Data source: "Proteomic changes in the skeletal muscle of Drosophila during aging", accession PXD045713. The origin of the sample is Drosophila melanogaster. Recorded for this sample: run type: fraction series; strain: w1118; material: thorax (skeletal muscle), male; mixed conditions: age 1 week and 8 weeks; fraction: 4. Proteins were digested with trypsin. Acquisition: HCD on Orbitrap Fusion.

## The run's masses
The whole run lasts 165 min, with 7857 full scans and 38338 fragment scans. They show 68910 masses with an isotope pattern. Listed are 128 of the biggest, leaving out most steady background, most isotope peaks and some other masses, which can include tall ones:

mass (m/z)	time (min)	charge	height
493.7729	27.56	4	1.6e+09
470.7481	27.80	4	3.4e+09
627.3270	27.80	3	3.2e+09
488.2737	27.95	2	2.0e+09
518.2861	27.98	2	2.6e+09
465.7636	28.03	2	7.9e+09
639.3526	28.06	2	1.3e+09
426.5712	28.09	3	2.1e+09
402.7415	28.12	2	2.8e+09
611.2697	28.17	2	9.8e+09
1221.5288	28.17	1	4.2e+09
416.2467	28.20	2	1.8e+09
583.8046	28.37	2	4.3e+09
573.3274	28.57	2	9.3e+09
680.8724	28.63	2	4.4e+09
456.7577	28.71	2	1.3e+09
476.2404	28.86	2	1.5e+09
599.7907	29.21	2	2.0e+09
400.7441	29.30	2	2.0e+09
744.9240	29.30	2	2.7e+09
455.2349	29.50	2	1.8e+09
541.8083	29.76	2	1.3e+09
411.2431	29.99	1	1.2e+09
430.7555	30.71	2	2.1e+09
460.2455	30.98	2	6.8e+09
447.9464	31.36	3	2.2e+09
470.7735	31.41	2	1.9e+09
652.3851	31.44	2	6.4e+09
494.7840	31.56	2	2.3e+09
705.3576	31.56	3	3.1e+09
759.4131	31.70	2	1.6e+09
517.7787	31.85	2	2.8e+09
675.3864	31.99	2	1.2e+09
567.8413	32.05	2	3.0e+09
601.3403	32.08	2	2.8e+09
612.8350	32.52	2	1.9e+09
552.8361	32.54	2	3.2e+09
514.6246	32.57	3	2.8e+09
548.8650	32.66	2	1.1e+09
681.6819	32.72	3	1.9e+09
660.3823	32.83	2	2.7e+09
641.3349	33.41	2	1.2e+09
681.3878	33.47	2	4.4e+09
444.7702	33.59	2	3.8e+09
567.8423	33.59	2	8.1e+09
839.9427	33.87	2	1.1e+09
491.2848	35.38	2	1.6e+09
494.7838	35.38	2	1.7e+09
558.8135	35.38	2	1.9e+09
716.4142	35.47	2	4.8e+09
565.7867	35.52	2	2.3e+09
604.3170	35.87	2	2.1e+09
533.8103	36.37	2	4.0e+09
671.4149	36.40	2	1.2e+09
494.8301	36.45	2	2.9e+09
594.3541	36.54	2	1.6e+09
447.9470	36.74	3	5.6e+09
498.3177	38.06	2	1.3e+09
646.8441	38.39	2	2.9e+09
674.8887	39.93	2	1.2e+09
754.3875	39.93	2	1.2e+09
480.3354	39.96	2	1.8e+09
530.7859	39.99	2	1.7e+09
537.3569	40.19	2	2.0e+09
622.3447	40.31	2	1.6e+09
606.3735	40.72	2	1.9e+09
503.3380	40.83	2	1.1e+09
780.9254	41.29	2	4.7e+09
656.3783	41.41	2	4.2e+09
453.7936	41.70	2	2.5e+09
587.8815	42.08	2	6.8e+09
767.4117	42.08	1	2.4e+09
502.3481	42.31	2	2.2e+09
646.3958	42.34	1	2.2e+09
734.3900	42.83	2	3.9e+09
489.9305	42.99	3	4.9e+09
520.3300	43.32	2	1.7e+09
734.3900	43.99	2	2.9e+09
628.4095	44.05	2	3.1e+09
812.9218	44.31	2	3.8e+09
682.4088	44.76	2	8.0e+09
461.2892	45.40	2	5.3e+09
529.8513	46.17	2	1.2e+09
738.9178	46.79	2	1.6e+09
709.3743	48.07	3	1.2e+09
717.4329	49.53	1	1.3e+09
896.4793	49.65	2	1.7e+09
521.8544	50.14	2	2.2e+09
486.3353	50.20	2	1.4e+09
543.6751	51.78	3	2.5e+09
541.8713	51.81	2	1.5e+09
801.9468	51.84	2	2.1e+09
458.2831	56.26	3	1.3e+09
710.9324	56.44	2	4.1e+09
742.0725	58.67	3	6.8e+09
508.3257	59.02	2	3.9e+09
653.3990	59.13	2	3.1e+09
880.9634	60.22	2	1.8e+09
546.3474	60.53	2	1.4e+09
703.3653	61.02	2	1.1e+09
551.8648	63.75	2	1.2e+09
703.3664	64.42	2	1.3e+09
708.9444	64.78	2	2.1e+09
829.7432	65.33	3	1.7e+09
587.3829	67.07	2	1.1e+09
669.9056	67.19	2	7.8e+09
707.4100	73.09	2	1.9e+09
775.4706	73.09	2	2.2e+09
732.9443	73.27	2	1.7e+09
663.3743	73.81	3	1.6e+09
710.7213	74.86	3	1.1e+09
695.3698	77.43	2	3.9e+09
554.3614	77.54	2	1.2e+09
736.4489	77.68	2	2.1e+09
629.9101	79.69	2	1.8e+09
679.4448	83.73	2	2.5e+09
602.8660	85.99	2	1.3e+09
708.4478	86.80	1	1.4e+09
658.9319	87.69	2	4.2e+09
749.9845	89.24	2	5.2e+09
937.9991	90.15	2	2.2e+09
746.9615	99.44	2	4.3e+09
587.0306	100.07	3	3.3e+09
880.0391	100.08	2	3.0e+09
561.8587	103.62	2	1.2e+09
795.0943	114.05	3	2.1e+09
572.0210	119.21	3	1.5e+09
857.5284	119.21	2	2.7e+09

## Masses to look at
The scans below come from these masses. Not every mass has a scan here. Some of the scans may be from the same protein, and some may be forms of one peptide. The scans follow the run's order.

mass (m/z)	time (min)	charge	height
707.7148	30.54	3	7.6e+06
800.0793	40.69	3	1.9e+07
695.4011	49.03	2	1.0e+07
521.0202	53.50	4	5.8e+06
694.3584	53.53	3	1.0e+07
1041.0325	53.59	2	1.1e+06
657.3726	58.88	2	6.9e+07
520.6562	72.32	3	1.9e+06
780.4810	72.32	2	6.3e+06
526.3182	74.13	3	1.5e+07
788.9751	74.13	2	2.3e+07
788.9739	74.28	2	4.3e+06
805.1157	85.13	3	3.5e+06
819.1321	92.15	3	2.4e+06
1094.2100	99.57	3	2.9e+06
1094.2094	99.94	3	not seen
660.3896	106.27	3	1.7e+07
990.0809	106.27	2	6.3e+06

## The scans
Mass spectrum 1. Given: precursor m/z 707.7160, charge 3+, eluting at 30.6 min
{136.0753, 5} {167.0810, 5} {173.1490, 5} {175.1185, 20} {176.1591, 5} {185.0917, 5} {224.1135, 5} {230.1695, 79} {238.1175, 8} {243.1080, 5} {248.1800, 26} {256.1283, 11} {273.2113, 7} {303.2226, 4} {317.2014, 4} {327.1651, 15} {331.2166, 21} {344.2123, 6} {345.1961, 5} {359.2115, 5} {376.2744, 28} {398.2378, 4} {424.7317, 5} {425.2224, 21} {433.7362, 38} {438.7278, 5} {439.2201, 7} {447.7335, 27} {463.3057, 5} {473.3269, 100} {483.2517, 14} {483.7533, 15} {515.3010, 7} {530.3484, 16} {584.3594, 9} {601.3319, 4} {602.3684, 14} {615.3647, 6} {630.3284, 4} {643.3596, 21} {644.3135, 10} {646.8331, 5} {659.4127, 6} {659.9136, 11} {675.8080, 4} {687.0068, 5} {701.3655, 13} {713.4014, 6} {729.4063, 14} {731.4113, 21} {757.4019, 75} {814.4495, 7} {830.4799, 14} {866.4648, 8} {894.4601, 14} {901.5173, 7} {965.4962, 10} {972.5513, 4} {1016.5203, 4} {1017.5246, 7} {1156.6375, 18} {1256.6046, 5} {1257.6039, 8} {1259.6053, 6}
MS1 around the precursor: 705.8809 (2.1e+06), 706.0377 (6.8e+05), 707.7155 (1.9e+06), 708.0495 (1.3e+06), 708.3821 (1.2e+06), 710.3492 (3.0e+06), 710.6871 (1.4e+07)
What each peak is: y1 at 376.2744 | y2 at 473.3269 | y3 at 602.3684 | y4 at 731.4113 | y5 at 830.4799 | y6 at 901.5173 | y7 at 972.5513 | y9 at 1156.6375 | b1 at 331.2166 | b3 at 515.3010 | b4 at 643.3596 | b5 at 757.4019 | b6 at 894.4601 | b6++ at 447.7335 | b7 at 965.4962 | b7++ at 483.2517 | y3-H2O at 584.3594 | y4-H2O at 713.4014 | b6-H2O++ at 438.7278 | b6-NH3++ at 439.2201 | a1 at 303.2226 | a4 at 615.3647 | a5 at 729.4063 | a6 at 866.4648 | int. PS-H2O at 167.0810 | int. PS at 185.0917 | int. APS-H2O at 238.1175 | int. QN at 243.1080 | int. APS at 256.1283 | int. APSA at 327.1651 | whole tag at 230.1695 | b7++ isotope at 483.7533
Shortlist:
  [TMT6plex]-TPSQNHAPSAAVEEPK[TMT6plex], 99%

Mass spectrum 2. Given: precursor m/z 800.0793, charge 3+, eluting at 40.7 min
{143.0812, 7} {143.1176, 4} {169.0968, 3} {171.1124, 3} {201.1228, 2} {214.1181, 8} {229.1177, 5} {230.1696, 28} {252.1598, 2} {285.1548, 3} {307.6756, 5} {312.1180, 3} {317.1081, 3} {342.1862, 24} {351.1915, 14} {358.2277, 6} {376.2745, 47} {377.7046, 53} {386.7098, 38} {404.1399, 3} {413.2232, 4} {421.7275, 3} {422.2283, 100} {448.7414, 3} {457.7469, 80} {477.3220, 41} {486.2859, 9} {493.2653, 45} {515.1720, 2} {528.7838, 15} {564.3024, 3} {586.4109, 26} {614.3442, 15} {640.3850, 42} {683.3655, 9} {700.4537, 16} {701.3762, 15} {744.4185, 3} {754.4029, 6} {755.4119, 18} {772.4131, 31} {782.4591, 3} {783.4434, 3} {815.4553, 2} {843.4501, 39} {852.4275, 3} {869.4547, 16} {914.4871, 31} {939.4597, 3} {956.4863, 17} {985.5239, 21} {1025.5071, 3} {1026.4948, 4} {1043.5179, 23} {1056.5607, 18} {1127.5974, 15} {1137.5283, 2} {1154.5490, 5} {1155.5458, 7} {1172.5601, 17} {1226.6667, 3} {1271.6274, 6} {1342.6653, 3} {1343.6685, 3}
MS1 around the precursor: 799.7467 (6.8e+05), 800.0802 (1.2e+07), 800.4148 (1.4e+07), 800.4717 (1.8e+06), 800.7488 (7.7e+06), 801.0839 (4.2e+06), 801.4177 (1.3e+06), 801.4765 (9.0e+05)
What each peak is: y1 at 376.2745 | y2 at 477.3220 | y3 at 640.3850 | y4 at 755.4119 | y5 at 869.4547 | y6 at 956.4863 | y7 at 1043.5179 | y8 at 1172.5601 | y9 at 1271.6274 | y10 at 1342.6653 | b1 at 358.2277 | b2 at 486.2859 | b3 at 614.3442 | b4 at 701.3762 | b5 at 772.4131 | b6 at 843.4501 | b7 at 914.4871 | b8 at 985.5239 | b9 at 1056.5607 | b10 at 1127.5974 | b11 at 1226.6667 | y5-NH3 at 852.4275 | y6-NH3 at 939.4597 | y7-H2O at 1025.5071 | y7-NH3 at 1026.4948 | y8-H2O at 1154.5490 | b4-H2O at 683.3655 | b5-H2O at 754.4029 | a5 at 744.4185 | a6 at 815.4553 | int. AA at 143.0812 | int. AV-CO at 143.1176 | int. AV at 171.1124 | int. VE-CO at 201.1228 | int. AAA at 214.1181 | int. VE at 229.1177 | int. AAAA at 285.1548 | int. SND at 317.1081 | int. SSND at 404.1399 | whole tag at 230.1696 | y8-H2O isotope at 1155.5458 | y10 isotope at 1343.6685
Shortlist:
  [TMT6plex]-QQQSAAAAAAVESSNDYTK[TMT6plex], 99%

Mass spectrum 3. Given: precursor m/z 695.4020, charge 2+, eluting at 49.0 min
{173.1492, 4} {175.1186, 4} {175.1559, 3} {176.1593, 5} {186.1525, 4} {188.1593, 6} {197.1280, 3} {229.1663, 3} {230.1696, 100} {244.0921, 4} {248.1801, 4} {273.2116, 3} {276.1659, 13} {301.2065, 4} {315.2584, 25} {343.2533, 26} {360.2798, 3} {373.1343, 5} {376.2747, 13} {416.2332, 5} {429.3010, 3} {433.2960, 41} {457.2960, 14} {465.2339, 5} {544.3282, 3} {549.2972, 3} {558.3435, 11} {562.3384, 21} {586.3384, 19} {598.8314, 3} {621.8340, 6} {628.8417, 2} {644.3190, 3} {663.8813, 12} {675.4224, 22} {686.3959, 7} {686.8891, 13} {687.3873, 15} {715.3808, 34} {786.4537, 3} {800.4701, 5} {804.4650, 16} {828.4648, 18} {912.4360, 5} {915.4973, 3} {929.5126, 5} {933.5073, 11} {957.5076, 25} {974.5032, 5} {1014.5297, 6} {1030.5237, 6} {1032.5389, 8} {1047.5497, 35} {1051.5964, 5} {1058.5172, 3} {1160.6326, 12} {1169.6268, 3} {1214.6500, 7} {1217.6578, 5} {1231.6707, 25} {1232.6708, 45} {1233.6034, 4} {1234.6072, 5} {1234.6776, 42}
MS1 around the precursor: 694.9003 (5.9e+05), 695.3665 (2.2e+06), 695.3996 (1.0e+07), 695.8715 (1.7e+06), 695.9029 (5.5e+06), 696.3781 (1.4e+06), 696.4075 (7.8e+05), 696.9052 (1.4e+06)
What each peak is: y1 at 376.2747 | y2 at 433.2960 | y3 at 562.3384 | y4 at 675.4224 | y5 at 804.4650 | y6 at 933.5073 | y7 at 1047.5497 | b1 at 343.2533 | b2 at 457.2960 | b3 at 586.3384 | b4 at 715.3808 | b5 at 828.4648 | b6 at 957.5076 | b7 at 1014.5297 | y3-H2O at 544.3282 | y5-H2O at 786.4537 | y6-H2O at 915.4973 | y7-NH3 at 1030.5237 | a1 at 315.2584 | a2 at 429.3010 | a3 at 558.3435 | a4 at 687.3873 | a5 at 800.4701 | a6 at 929.5126 | prec-H2O++ at 686.3959 | prec-NH3++ at 686.8891 | int. NE at 244.0921 | int. NEE at 373.1343 | whole tag at 230.1696
Shortlist:
  [TMT6plex]-INEELEGK[TMT6plex], 99%

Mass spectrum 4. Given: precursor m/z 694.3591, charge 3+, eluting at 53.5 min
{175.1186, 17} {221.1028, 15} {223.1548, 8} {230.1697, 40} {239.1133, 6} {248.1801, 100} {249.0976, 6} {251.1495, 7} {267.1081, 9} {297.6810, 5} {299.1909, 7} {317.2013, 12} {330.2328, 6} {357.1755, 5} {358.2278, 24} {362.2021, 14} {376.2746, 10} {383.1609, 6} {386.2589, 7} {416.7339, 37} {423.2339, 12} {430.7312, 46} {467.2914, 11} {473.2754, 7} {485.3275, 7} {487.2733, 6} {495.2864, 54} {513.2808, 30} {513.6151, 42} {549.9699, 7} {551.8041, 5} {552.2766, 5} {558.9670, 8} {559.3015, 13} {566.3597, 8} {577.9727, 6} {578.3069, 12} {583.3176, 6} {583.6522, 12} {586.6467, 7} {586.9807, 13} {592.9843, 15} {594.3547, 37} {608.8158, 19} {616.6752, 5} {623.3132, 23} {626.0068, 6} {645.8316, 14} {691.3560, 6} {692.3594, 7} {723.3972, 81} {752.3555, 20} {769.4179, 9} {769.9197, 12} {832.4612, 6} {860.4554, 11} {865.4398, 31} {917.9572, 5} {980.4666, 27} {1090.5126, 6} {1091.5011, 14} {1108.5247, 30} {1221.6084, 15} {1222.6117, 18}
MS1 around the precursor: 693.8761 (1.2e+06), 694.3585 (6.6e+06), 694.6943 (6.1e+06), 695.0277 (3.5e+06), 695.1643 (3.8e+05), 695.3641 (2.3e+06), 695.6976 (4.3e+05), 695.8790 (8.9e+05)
What each peak is: y1 at 175.1186 | y3 at 423.2339 | y4 at 552.2766 | y5 at 623.3132 | y6 at 752.3555 | y7 at 865.4398 | y8 at 980.4666 | y9 at 1108.5247 | y10 at 1221.6084 | b1 at 358.2278 | b2 at 495.2864 | b3 at 594.3547 | b3++ at 297.6810 | b4 at 723.3972 | b4++ at 362.2021 | b5 at 860.4554 | b5++ at 430.7312 | b6++ at 487.2733 | b8++ at 608.8158 | y9-H2O at 1090.5126 | y9-NH3 at 1091.5011 | a1 at 330.2328 | a2 at 467.2914 | a3 at 566.3597 | a5 at 832.4612 | int. HL-CO at 223.1548 | int. EH-CO at 239.1133 | int. EH-H2O at 249.0976 | int. HL at 251.1495 | int. EH at 267.1081 | int. LQD at 357.1755 | whole tag at 230.1697 | y10 isotope at 1222.6117
Shortlist:
  [TMT6plex]-QHVEHLQDIEAEFTR, 99%

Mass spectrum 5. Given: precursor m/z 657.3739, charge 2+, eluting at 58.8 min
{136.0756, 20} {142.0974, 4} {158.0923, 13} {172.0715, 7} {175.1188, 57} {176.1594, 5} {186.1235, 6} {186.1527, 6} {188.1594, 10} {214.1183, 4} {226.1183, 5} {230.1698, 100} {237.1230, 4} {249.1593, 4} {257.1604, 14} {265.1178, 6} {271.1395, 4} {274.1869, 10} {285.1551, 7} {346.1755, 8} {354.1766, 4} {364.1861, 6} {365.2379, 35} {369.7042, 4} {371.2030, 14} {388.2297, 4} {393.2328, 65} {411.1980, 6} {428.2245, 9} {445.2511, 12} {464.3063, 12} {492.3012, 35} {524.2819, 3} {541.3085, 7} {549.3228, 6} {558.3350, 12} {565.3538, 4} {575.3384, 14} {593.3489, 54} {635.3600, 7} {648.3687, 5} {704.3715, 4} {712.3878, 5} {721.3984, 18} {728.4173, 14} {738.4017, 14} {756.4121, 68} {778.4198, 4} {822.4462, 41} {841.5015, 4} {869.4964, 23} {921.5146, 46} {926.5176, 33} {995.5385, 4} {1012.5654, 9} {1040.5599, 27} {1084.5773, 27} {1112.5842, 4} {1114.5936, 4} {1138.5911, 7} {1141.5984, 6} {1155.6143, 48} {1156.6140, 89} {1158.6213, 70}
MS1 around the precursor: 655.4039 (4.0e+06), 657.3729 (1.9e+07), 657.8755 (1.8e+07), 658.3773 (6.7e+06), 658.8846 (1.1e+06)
What each peak is: y1 at 175.1188 | y2 at 274.1869 | y3 at 388.2297 | y4 at 445.2511 | y5 at 558.3350 | y6 at 721.3984 | y7 at 822.4462 | y8 at 921.5146 | b1 at 393.2328 | b2 at 492.3012 | b3 at 593.3489 | b4 at 756.4121 | b5 at 869.4964 | b6 at 926.5176 | b7 at 1040.5599 | y1-NH3 at 158.0923 | y2-NH3 at 257.1604 | y3-NH3 at 371.2030 | y4-NH3 at 428.2245 | y5-NH3 at 541.3085 | y6-NH3 at 704.3715 | b3-H2O at 575.3384 | b4-H2O at 738.4017 | a1 at 365.2379 | a2 at 464.3063 | a3 at 565.3538 | a4 at 728.4173 | a5 at 841.5015 | a7 at 1012.5654 | prec-H2O++ at 648.3687 | int. GN at 172.0715 | int. NV-CO at 186.1235 | int. NV at 214.1183 | int. TY-CO at 237.1230 | int. TY at 265.1178 | int. GNV at 271.1395 | int. LGN at 285.1551 | int. VTY-H2O at 346.1755 | int. VTY at 364.1861 | Y immonium at 136.0756 | whole tag at 230.1698
Shortlist:
  [TMT6plex]-YVTYLGNVR, 99%

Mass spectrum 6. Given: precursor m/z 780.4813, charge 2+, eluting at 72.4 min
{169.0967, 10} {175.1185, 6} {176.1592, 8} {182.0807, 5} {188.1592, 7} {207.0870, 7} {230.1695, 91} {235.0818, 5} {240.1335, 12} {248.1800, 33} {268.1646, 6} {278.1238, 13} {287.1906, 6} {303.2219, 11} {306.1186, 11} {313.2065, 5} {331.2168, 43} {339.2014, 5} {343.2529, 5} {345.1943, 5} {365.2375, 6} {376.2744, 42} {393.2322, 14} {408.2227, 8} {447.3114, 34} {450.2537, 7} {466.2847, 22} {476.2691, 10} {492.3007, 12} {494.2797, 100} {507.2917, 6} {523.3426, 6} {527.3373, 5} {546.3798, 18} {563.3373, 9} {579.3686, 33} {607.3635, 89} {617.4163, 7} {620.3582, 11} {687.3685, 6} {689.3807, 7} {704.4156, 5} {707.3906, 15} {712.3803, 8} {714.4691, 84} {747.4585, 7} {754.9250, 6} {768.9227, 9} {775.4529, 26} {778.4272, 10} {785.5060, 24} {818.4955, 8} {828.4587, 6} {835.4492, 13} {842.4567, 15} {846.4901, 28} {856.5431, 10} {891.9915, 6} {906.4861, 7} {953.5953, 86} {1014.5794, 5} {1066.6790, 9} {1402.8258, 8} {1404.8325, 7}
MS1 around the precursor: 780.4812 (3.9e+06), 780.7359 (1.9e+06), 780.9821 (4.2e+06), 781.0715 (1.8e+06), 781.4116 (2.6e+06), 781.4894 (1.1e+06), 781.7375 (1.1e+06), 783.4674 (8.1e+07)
What each peak is: y1 at 376.2744 | y2 at 447.3114 | y3 at 546.3798 | y4 at 617.4163 | y5 at 714.4691 | y6 at 785.5060 | y7 at 856.5431 | y8 at 953.5953 | y9 at 1066.6790 | b1 at 331.2168 | b2 at 494.2797 | b3 at 607.3635 | b4 at 704.4156 | b5 at 775.4529 | b6 at 846.4901 | b8 at 1014.5794 | b2-H2O at 476.2691 | a1 at 303.2219 | a2 at 466.2847 | a3 at 579.3686 | a5 at 747.4585 | a6 at 818.4955 | int. PA at 169.0967 | int. PAA at 240.1335 | int. PAV at 268.1646 | int. APAV at 339.2014 | int. PAAPA at 408.2227 | int. PAAPAV at 507.2917 | whole tag at 230.1695
Shortlist:
  [TMT6plex]-TYLPAAPAVAK[TMT6plex], 99%

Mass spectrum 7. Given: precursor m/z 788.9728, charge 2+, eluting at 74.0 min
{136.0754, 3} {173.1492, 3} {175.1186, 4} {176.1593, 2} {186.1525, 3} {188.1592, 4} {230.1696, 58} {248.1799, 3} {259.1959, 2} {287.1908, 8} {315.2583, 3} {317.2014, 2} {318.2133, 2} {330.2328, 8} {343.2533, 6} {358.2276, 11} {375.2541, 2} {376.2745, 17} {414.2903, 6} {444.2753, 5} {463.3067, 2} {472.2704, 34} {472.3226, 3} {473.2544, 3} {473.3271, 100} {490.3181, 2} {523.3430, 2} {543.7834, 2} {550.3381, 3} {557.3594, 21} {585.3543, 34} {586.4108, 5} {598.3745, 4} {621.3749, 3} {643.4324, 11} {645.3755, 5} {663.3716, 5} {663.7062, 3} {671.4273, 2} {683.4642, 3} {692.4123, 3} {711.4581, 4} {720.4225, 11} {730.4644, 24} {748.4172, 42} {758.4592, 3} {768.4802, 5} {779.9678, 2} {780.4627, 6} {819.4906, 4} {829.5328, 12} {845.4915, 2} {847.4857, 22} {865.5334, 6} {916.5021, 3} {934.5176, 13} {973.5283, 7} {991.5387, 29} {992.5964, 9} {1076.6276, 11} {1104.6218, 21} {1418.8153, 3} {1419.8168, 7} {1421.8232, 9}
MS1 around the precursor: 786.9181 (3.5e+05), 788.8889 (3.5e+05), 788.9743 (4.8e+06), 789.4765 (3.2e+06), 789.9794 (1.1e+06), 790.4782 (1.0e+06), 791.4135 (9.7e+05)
What each peak is: y1 at 376.2745 | y2 at 473.3271 | y3 at 586.4108 | y4 at 643.4324 | y5 at 730.4644 | y6 at 829.5328 | y7 at 992.5964 | b1 at 287.1908 | b2 at 358.2276 | b3 at 472.2704 | b4 at 585.3543 | b5 at 748.4172 | b6 at 847.4857 | b7 at 934.5176 | b8 at 991.5387 | b9 at 1104.6218 | b7-H2O at 916.5021 | b8-H2O at 973.5283 | a1 at 259.1959 | a2 at 330.2328 | a3 at 444.2753 | a4 at 557.3594 | a5 at 720.4225 | a6 at 819.4906 | a9 at 1076.6276 | prec-H2O++ at 779.9678 | prec-NH3++ at 780.4627 | Y immonium at 136.0754 | whole tag at 230.1696
Shortlist:
  [TMT6plex]-GANLYVSGLPK[TMT6plex], 99%

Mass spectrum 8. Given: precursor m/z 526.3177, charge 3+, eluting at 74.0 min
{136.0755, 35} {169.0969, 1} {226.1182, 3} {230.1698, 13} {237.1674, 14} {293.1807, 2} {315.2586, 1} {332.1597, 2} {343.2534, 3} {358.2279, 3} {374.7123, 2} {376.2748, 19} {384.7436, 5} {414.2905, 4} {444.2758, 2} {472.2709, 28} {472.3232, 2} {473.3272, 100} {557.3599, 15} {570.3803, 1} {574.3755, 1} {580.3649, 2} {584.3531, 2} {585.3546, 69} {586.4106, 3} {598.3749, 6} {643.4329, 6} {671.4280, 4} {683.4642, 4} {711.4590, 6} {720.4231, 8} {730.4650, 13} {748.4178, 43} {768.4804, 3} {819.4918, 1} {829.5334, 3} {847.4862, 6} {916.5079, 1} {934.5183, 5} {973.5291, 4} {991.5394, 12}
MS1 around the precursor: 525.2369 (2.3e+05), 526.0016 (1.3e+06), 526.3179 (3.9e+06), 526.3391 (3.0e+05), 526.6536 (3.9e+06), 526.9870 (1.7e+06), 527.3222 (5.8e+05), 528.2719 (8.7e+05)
Same neutral mass as scan 7, in a different charge state and at about the same time. Recurring here: scan 7's b7, b8, y1, y2, y3, y4, y5 and y6.
What each peak is: y1 at 376.2748 | y2 at 473.3272 | y2++ at 237.1674 | y3 at 586.4106 | y4 at 643.4329 | y5 at 730.4650 | y6 at 829.5334 | b2 at 358.2279 | b3 at 472.2709 | b4 at 585.3546 | b5 at 748.4178 | b6 at 847.4862 | b7 at 934.5183 | b8 at 991.5394 | b7-H2O at 916.5079 | b8-H2O at 973.5291 | a3 at 444.2758 | a4 at 557.3599 | a5 at 720.4231 | a6 at 819.4918 | Y immonium at 136.0755 | whole tag at 230.1698
Shortlist:
  [TMT6plex]-GANLYVSGLPK[TMT6plex], 99%
Probable co-eluting peptide: [TMT6plex]-IAPSLPPPTPK[TMT6plex] (3+, m/z 526.00): b2 at 414.2905 | y3 at 574.3755 | b4 at 598.3749 | y4 at 671.4280 | b5 at 711.4590 | y5 at 768.4804

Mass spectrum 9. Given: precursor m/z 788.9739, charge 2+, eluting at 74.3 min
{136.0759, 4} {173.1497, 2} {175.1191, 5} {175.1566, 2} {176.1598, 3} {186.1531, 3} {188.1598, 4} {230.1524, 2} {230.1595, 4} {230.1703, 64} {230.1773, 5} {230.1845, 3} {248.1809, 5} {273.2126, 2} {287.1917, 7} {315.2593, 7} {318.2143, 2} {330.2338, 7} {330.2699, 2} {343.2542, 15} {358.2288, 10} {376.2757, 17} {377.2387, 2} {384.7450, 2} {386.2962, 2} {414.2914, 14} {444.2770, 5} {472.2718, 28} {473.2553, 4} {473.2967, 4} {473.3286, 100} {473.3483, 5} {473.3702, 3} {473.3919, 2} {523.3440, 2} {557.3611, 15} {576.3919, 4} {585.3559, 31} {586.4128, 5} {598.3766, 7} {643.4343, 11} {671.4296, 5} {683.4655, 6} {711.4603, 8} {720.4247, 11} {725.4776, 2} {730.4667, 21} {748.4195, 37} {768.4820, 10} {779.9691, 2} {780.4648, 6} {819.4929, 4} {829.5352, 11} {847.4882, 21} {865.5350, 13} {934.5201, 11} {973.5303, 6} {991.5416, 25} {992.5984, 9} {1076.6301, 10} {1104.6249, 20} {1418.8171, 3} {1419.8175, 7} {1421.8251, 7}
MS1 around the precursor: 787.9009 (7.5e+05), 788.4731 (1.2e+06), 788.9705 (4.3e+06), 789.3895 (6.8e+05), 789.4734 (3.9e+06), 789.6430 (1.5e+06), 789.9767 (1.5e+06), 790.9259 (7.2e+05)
The same neutral mass as scan 8, at another charge and at about the same time. Shared peaks include that scan's b7, b8, y1, y2, y3, y4, y5 and y6.
What each peak is: y1 at 376.2757 | y2 at 473.3286 | y3 at 586.4128 | y4 at 643.4343 | y5 at 730.4667 | y6 at 829.5352 | y7 at 992.5984 | b1 at 287.1917 | b2 at 358.2288 | b3 at 472.2718 | b4 at 585.3559 | b5 at 748.4195 | b6 at 847.4882 | b7 at 934.5201 | b8 at 991.5416 | b9 at 1104.6249 | b8-H2O at 973.5303 | a2 at 330.2338 | a3 at 444.2770 | a4 at 557.3611 | a5 at 720.4247 | a6 at 819.4929 | a9 at 1076.6301 | prec-H2O++ at 779.9691 | prec-NH3++ at 780.4648 | Y immonium at 136.0759 | whole tag at 230.1703
Shortlist:
  [TMT6plex]-GANLYVSGLPK[TMT6plex], 99%

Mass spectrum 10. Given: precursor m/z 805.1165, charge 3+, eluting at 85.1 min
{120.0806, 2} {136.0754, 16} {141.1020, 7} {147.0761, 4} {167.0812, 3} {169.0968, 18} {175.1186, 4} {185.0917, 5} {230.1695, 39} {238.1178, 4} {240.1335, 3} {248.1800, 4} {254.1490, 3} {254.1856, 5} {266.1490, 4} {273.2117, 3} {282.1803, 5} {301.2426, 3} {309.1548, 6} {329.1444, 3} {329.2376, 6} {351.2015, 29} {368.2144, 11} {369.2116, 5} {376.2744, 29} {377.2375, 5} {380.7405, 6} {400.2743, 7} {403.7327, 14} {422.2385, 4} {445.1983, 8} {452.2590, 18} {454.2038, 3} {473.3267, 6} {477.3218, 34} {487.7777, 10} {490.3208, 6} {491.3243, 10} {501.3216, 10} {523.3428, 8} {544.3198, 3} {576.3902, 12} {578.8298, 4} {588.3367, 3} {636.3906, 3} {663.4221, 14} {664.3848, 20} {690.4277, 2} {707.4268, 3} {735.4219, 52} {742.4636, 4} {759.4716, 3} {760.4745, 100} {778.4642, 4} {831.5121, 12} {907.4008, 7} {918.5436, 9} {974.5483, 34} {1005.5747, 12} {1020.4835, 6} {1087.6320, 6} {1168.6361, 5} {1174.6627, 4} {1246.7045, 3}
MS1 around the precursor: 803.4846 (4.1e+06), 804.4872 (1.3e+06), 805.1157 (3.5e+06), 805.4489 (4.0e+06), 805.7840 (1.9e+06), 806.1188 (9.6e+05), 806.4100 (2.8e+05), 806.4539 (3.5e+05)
What each peak is: y1 at 376.2744 | y3 at 576.3902 | b1 at 329.2376 | b2 at 400.2743 | b3 at 501.3216 | b4 at 664.3848 | b5 at 735.4219 | b8 at 974.5483 | b9 at 1087.6320 | b10 at 1174.6627 | a1 at 301.2426 | a3 at 473.3267 | a4 at 636.3906 | a5 at 707.4268 | int. AAP at 240.1335 | int. PAI at 282.1803 | int. PAIS at 369.2116 | Y immonium at 136.0754 | whole tag at 230.1695
Shortlist:
  [TMT6plex]-VATYAAPAISSYSTGPAISK[TMT6plex], 99%

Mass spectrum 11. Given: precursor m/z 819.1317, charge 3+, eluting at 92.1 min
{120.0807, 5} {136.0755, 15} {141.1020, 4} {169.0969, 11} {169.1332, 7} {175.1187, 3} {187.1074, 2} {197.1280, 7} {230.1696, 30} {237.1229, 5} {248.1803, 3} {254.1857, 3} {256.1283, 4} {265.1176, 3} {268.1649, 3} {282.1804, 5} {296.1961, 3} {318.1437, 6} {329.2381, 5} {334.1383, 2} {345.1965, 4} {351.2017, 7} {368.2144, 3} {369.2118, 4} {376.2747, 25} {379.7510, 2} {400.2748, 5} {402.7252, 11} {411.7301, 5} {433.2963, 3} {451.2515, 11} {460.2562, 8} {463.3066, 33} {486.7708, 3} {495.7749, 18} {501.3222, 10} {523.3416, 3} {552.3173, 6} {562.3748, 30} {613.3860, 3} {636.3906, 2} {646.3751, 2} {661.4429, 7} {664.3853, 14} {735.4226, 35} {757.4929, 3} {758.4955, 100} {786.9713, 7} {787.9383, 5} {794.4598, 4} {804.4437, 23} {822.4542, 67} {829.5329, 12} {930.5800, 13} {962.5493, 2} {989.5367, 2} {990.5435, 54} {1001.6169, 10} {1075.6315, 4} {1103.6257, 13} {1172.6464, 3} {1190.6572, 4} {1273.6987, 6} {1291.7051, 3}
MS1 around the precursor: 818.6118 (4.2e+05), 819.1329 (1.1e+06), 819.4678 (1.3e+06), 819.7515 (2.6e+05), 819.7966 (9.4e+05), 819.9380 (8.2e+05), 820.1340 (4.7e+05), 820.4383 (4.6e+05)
What each peak is: y1 at 376.2747 | y2 at 463.3066 | y3 at 562.3748 | y4 at 661.4429 | y5 at 758.4955 | y5++ at 379.7510 | y6 at 829.5329 | y7 at 930.5800 | y8 at 1001.6169 | b1 at 329.2381 | b2 at 400.2748 | b3 at 501.3222 | b4 at 664.3853 | b5 at 735.4226 | b6 at 822.4542 | b8 at 990.5435 | b9 at 1103.6257 | b10 at 1190.6572 | b11 at 1291.7051 | b4-H2O at 646.3751 | b6-H2O at 804.4437 | b10-H2O at 1172.6464 | b11-H2O at 1273.6987 | a4 at 636.3906 | a6 at 794.4598 | a8 at 962.5493 | a9 at 1075.6315 | int. PA-CO at 141.1020 | int. PA at 169.0969 | int. PV-CO at 169.1332 | int. VS at 187.1074 | int. PV at 197.1280 | int. TY-CO at 237.1229 | int. ASP at 256.1283 | int. TY at 265.1176 | int. APV at 268.1649 | int. PAI at 282.1804 | int. PVV at 296.1961 | int. SPAI at 369.2118 | Y immonium at 136.0755 | whole tag at 230.1696
Shortlist:
  [TMT6plex]-VATYASPAISTYATAPVVSK[TMT6plex], 99%

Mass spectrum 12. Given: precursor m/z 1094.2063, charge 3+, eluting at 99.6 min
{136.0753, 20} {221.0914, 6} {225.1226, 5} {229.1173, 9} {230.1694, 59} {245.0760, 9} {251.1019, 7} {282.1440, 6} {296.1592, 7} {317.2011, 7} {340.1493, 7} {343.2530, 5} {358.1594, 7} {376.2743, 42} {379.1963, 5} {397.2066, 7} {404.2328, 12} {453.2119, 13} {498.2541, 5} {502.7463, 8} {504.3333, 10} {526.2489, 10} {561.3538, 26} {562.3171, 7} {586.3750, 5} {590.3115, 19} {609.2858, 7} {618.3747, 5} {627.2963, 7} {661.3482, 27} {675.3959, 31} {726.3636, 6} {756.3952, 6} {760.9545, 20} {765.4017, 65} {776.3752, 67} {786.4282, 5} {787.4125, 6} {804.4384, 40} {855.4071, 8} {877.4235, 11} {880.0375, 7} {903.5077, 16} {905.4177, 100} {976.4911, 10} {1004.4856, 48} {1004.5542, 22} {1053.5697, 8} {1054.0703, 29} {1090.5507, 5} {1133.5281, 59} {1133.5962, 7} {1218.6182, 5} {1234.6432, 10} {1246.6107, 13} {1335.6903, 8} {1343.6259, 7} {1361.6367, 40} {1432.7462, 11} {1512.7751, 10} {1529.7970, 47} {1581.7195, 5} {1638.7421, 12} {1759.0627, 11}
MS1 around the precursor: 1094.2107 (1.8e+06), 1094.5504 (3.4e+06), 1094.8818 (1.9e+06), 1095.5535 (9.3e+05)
What each peak is: y1 at 376.2743 | y2 at 504.3333 | y3 at 561.3538 | y4 at 675.3959 | y5 at 804.4384 | y6 at 903.5077 | y7 at 1004.5542 | y8 at 1133.5962 | y9 at 1234.6432 | y10 at 1335.6903 | y11 at 1432.7462 | y12 at 1529.7970 | y12++ at 765.4017 | b1 at 317.2011 | b2 at 404.2328 | b3 at 590.3115 | b4 at 661.3482 | b5 at 776.3752 | b6 at 905.4177 | b7 at 1004.4856 | b8 at 1133.5281 | b9 at 1246.6107 | b10 at 1361.6367 | b12 at 1581.7195 | b13 at 1638.7421 | y5-H2O at 786.4282 | y5-NH3 at 787.4125 | y12-NH3 at 1512.7751 | y12-H2O++ at 756.3952 | b10-H2O at 1343.6259 | a3 at 562.3171 | a6 at 877.4235 | a7 at 976.4911 | a9 at 1218.6182 | int. YG at 221.0914 | int. EV at 229.1173 | int. DE at 245.0760 | int. PPT at 296.1592 | int. EVE-H2O at 340.1493 | int. EVE at 358.1594 | int. PPTT at 397.2066 | int. PPTTE at 526.2489 | int. PPTTET at 627.2963 | Y immonium at 136.0753 | whole tag at 230.1694
Shortlist:
  [TMT6plex]-SSWADEVELDYGGLPPTTETVENGQK[TMT6plex], 99%

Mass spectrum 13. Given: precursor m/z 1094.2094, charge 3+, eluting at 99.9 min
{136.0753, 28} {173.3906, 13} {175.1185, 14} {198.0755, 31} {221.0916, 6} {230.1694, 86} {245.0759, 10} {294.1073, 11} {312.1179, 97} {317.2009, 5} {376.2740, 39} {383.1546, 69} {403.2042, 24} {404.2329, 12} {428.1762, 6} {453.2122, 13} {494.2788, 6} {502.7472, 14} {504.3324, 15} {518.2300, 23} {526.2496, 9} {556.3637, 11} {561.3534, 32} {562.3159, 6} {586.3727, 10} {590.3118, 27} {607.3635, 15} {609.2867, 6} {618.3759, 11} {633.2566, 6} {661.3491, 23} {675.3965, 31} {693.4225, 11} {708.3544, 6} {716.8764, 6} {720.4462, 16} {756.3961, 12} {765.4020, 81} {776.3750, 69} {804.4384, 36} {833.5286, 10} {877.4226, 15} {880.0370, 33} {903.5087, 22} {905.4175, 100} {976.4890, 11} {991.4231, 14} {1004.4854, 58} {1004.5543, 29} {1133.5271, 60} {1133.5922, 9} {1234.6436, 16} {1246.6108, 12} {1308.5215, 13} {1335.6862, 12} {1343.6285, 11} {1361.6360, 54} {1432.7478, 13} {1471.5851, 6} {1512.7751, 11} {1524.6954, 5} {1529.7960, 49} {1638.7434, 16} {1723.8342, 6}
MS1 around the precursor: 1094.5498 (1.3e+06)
Same precursor as scan 12 and at about the same time. Shared peaks include that scan's y6, y7, y8, y9, y10, y11, y12 and y12++.
What each peak is: y1 at 376.2740 | y2 at 504.3324 | y3 at 561.3534 | y4 at 675.3965 | y5 at 804.4384 | y6 at 903.5087 | y7 at 1004.5543 | y8 at 1133.5922 | y9 at 1234.6436 | y10 at 1335.6862 | y11 at 1432.7478 | y11++ at 716.8764 | y12 at 1529.7960 | y12++ at 765.4020 | b1 at 317.2009 | b2 at 404.2329 | b3 at 590.3118 | b4 at 661.3491 | b5 at 776.3750 | b6 at 905.4175 | b7 at 1004.4854 | b8 at 1133.5271 | b9 at 1246.6108 | b10 at 1361.6360 | b11 at 1524.6954 | b13 at 1638.7434 | y12-NH3 at 1512.7751 | y12-H2O++ at 756.3961 | b10-H2O at 1343.6285 | a3 at 562.3159 | a6 at 877.4226 | a7 at 976.4890 | int. YG at 221.0916 | int. DE at 245.0759 | int. PPTTE at 526.2496 | Y immonium at 136.0753 | whole tag at 230.1694
Shortlist:
  [TMT6plex]-SSWADEVELDYGGLPPTTETVENGQK[TMT6plex], 99%

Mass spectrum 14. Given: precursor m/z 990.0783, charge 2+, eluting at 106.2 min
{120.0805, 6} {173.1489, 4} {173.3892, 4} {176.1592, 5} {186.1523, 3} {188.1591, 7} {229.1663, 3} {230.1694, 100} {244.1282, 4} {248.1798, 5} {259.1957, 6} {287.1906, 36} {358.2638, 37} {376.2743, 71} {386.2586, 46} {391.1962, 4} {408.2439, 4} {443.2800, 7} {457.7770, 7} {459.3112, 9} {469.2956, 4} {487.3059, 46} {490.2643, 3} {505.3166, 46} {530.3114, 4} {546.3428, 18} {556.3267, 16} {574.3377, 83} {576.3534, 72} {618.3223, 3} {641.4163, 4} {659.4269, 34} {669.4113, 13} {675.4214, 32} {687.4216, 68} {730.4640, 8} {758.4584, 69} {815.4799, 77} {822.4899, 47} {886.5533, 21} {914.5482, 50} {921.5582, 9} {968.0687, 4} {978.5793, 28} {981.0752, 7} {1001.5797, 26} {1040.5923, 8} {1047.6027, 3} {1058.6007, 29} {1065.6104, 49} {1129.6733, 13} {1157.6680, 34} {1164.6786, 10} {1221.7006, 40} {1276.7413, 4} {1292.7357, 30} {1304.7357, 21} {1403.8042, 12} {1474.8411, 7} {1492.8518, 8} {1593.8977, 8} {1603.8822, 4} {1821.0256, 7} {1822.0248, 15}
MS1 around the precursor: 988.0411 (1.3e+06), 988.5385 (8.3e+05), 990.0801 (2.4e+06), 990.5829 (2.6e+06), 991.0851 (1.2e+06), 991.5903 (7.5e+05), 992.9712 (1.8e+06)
What each peak is: y1 at 376.2743 | y2 at 505.3166 | y3 at 576.3534 | y4 at 675.4214 | y5 at 822.4899 | y6 at 921.5582 | y7 at 978.5793 | y8 at 1065.6104 | y9 at 1164.6786 | y10 at 1221.7006 | y11 at 1292.7357 | y13 at 1492.8518 | y14 at 1593.8977 | b1 at 287.1906 | b2 at 386.2586 | b3 at 487.3059 | b4 at 574.3377 | b5 at 687.4216 | b6 at 758.4584 | b7 at 815.4799 | b8 at 914.5482 | b9 at 1001.5797 | b10 at 1058.6007 | b11 at 1157.6680 | b12 at 1304.7357 | b13 at 1403.8042 | b14 at 1474.8411 | b15 at 1603.8822 | y8-H2O at 1047.6027 | b3-H2O at 469.2956 | b4-H2O at 556.3267 | b5-H2O at 669.4113 | b10-H2O at 1040.5923 | a1 at 259.1957 | a2 at 358.2638 | a3 at 459.3112 | a4 at 546.3428 | a5 at 659.4269 | a6 at 730.4640 | a8 at 886.5533 | a11 at 1129.6733 | a12 at 1276.7413 | prec-H2O++ at 981.0752 | int. GVS at 244.1282 | int. SGVF at 391.1962 | F immonium at 120.0805 | whole tag at 230.1694
Shortlist:
  [TMT6plex]-GVTSLAGVSGVFVAEK[TMT6plex], 99%

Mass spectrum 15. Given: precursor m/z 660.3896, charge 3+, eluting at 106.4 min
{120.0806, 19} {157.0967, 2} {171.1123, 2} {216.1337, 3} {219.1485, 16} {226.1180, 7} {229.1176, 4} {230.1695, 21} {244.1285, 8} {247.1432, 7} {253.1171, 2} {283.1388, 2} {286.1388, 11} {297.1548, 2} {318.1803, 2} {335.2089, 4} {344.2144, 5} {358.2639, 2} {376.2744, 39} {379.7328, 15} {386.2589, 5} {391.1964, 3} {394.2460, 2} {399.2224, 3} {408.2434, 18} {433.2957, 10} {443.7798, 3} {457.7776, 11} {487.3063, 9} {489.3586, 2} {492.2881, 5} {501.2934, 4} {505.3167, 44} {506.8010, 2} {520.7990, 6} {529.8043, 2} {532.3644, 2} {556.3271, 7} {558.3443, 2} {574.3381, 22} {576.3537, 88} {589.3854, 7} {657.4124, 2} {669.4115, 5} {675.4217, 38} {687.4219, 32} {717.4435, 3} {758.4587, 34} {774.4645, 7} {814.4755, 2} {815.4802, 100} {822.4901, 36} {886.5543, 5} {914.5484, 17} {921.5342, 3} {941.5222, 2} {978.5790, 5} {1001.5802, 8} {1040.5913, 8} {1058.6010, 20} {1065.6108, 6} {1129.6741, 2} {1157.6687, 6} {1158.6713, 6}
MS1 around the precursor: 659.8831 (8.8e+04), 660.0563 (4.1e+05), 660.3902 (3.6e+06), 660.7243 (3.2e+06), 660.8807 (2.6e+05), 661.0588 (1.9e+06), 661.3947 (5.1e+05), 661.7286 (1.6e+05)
Same neutral mass as scan 14, at another charge and at about the same time. Shared peaks include that scan's b11, y1, y2, y3, y4, y5, y7 and y8.
What each peak is: y1 at 376.2744 | y2 at 505.3167 | y3 at 576.3537 | y4 at 675.4217 | y5 at 822.4901 | y7 at 978.5790 | y8 at 1065.6108 | b2 at 386.2589 | b3 at 487.3063 | b4 at 574.3381 | b5 at 687.4219 | b6 at 758.4587 | b7 at 815.4802 | b8 at 914.5484 | b9 at 1001.5802 | b10 at 1058.6010 | b11 at 1157.6687 | y3-H2O at 558.3443 | y4-H2O at 657.4124 | b4-H2O at 556.3271 | b5-H2O at 669.4115 | b10-H2O at 1040.5913 | a2 at 358.2639 | a8 at 886.5543 | a11 at 1129.6741 | int. GV at 157.0967 | int. VA at 171.1123 | int. VF-CO at 219.1485 | int. GVS-H2O at 226.1180 | int. GVS at 244.1285 | int. VF at 247.1432 | int. FVA at 318.1803 | int. SGVF at 391.1964 | F immonium at 120.0806 | whole tag at 230.1695 | b11 isotope at 1158.6713
Shortlist:
  [TMT6plex]-GVTSLAGVSGVFVAEK[TMT6plex], 99%

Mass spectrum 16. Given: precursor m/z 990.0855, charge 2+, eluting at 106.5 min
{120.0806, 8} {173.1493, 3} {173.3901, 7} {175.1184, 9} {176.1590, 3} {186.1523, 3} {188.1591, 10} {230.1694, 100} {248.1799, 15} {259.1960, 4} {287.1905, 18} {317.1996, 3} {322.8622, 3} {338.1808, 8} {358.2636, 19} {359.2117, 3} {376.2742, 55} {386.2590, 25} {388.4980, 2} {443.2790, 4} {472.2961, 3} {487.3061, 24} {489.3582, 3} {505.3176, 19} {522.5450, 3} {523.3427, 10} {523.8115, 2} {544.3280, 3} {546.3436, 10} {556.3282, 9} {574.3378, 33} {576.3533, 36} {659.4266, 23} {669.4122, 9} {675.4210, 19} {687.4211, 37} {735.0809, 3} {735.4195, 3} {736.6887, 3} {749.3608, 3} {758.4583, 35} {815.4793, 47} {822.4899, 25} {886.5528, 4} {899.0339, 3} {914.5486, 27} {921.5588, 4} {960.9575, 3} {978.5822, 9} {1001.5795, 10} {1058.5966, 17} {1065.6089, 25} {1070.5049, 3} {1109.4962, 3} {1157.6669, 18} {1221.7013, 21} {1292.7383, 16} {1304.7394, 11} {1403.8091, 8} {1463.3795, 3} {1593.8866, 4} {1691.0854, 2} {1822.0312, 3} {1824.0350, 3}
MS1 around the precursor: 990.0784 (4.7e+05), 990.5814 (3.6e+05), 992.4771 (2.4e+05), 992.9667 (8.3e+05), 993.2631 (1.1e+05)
The same neutral mass as scan 15, at another charge and at about the same time. The peaks in common include that scan's b11, y1, y2, y3, y4, y5, y7 and y8.
What each peak is: y1 at 376.2742 | y2 at 505.3176 | y3 at 576.3533 | y4 at 675.4210 | y5 at 822.4899 | y6 at 921.5588 | y7 at 978.5822 | y8 at 1065.6089 | y10 at 1221.7013 | y11 at 1292.7383 | y14 at 1593.8866 | b1 at 287.1905 | b2 at 386.2590 | b3 at 487.3061 | b4 at 574.3378 | b5 at 687.4211 | b6 at 758.4583 | b7 at 815.4793 | b8 at 914.5486 | b9 at 1001.5795 | b10 at 1058.5966 | b11 at 1157.6669 | b12 at 1304.7394 | b13 at 1403.8091 | b4-H2O at 556.3282 | b5-H2O at 669.4122 | a1 at 259.1960 | a2 at 358.2636 | a4 at 546.3436 | a5 at 659.4266 | a8 at 886.5528 | F immonium at 120.0806 | whole tag at 230.1694
Shortlist:
  [TMT6plex]-GVTSLAGVSGVFVAEK[TMT6plex], 99%

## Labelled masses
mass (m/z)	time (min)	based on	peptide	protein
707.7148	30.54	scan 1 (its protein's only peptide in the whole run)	[TMT6plex]-TPSQNHAPSAAVEEPK[TMT6plex]	enc (rests on one peptide)
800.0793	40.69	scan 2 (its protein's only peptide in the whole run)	[TMT6plex]-QQQSAAAAAAVESSNDYTK[TMT6plex]	Uncharacterized protein, isoform B (M9PH63) (rests on one peptide)
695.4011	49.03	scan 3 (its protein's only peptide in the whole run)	[TMT6plex]-INEELEGK[TMT6plex]	CG4973 protein (A0ANM9) (rests on one peptide)
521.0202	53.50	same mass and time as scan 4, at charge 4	[TMT6plex]-QHVEHLQDIEAEFTR	Uncharacterized protein, isoform C (M9PHS8)
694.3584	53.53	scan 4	[TMT6plex]-QHVEHLQDIEAEFTR	Uncharacterized protein, isoform C (M9PHS8)
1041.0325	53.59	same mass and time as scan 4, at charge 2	[TMT6plex]-QHVEHLQDIEAEFTR	Uncharacterized protein, isoform C (M9PHS8)
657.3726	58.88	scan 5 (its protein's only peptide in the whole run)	[TMT6plex]-YVTYLGNVR	LD44914p (Q95TK5) (rests on one peptide)
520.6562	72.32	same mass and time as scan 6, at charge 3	[TMT6plex]-TYLPAAPAVAK[TMT6plex]	Cpr76Bd
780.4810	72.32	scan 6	[TMT6plex]-TYLPAAPAVAK[TMT6plex]	Cpr76Bd
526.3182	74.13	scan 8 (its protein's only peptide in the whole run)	[TMT6plex]-GANLYVSGLPK[TMT6plex]	Rbp9 (rests on one peptide)
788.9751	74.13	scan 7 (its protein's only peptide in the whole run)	[TMT6plex]-GANLYVSGLPK[TMT6plex]	Rbp9 (rests on one peptide)
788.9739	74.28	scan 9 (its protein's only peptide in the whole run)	[TMT6plex]-GANLYVSGLPK[TMT6plex]	Rbp9 (rests on one peptide)
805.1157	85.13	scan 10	[TMT6plex]-VATYAAPAISSYSTGPAISK[TMT6plex]	Cpr76Bd
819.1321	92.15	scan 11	[TMT6plex]-VATYASPAISTYATAPVVSK[TMT6plex]	Cpr76Bd
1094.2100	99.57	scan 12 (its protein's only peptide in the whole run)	[TMT6plex]-SSWADEVELDYGGLPPTTETVENGQK[TMT6plex]	eIF3g1 (rests on one peptide)
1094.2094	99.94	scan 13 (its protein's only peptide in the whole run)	[TMT6plex]-SSWADEVELDYGGLPPTTETVENGQK[TMT6plex]	eIF3g1 (rests on one peptide)
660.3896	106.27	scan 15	[TMT6plex]-GVTSLAGVSGVFVAEK[TMT6plex]	Uncharacterized protein, isoform C (M9PHS8)
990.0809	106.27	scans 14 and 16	[TMT6plex]-GVTSLAGVSGVFVAEK[TMT6plex]	Uncharacterized protein, isoform C (M9PHS8)

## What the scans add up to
- Scans 4, 14, 15 and 16: 2 peptides of Uncharacterized protein, isoform C (Dmel\CG9784, M9PHS8). These scans cover residues 133-147 and 480-495 of its 519 residues.
- Scans 6, 10 and 11: 3 peptides of Cuticular protein 76Bd, isoform C (Cpr76Bd, M9PFX4). These scans cover residues 406-425, 574-593 and 800-810 of its 1231 residues.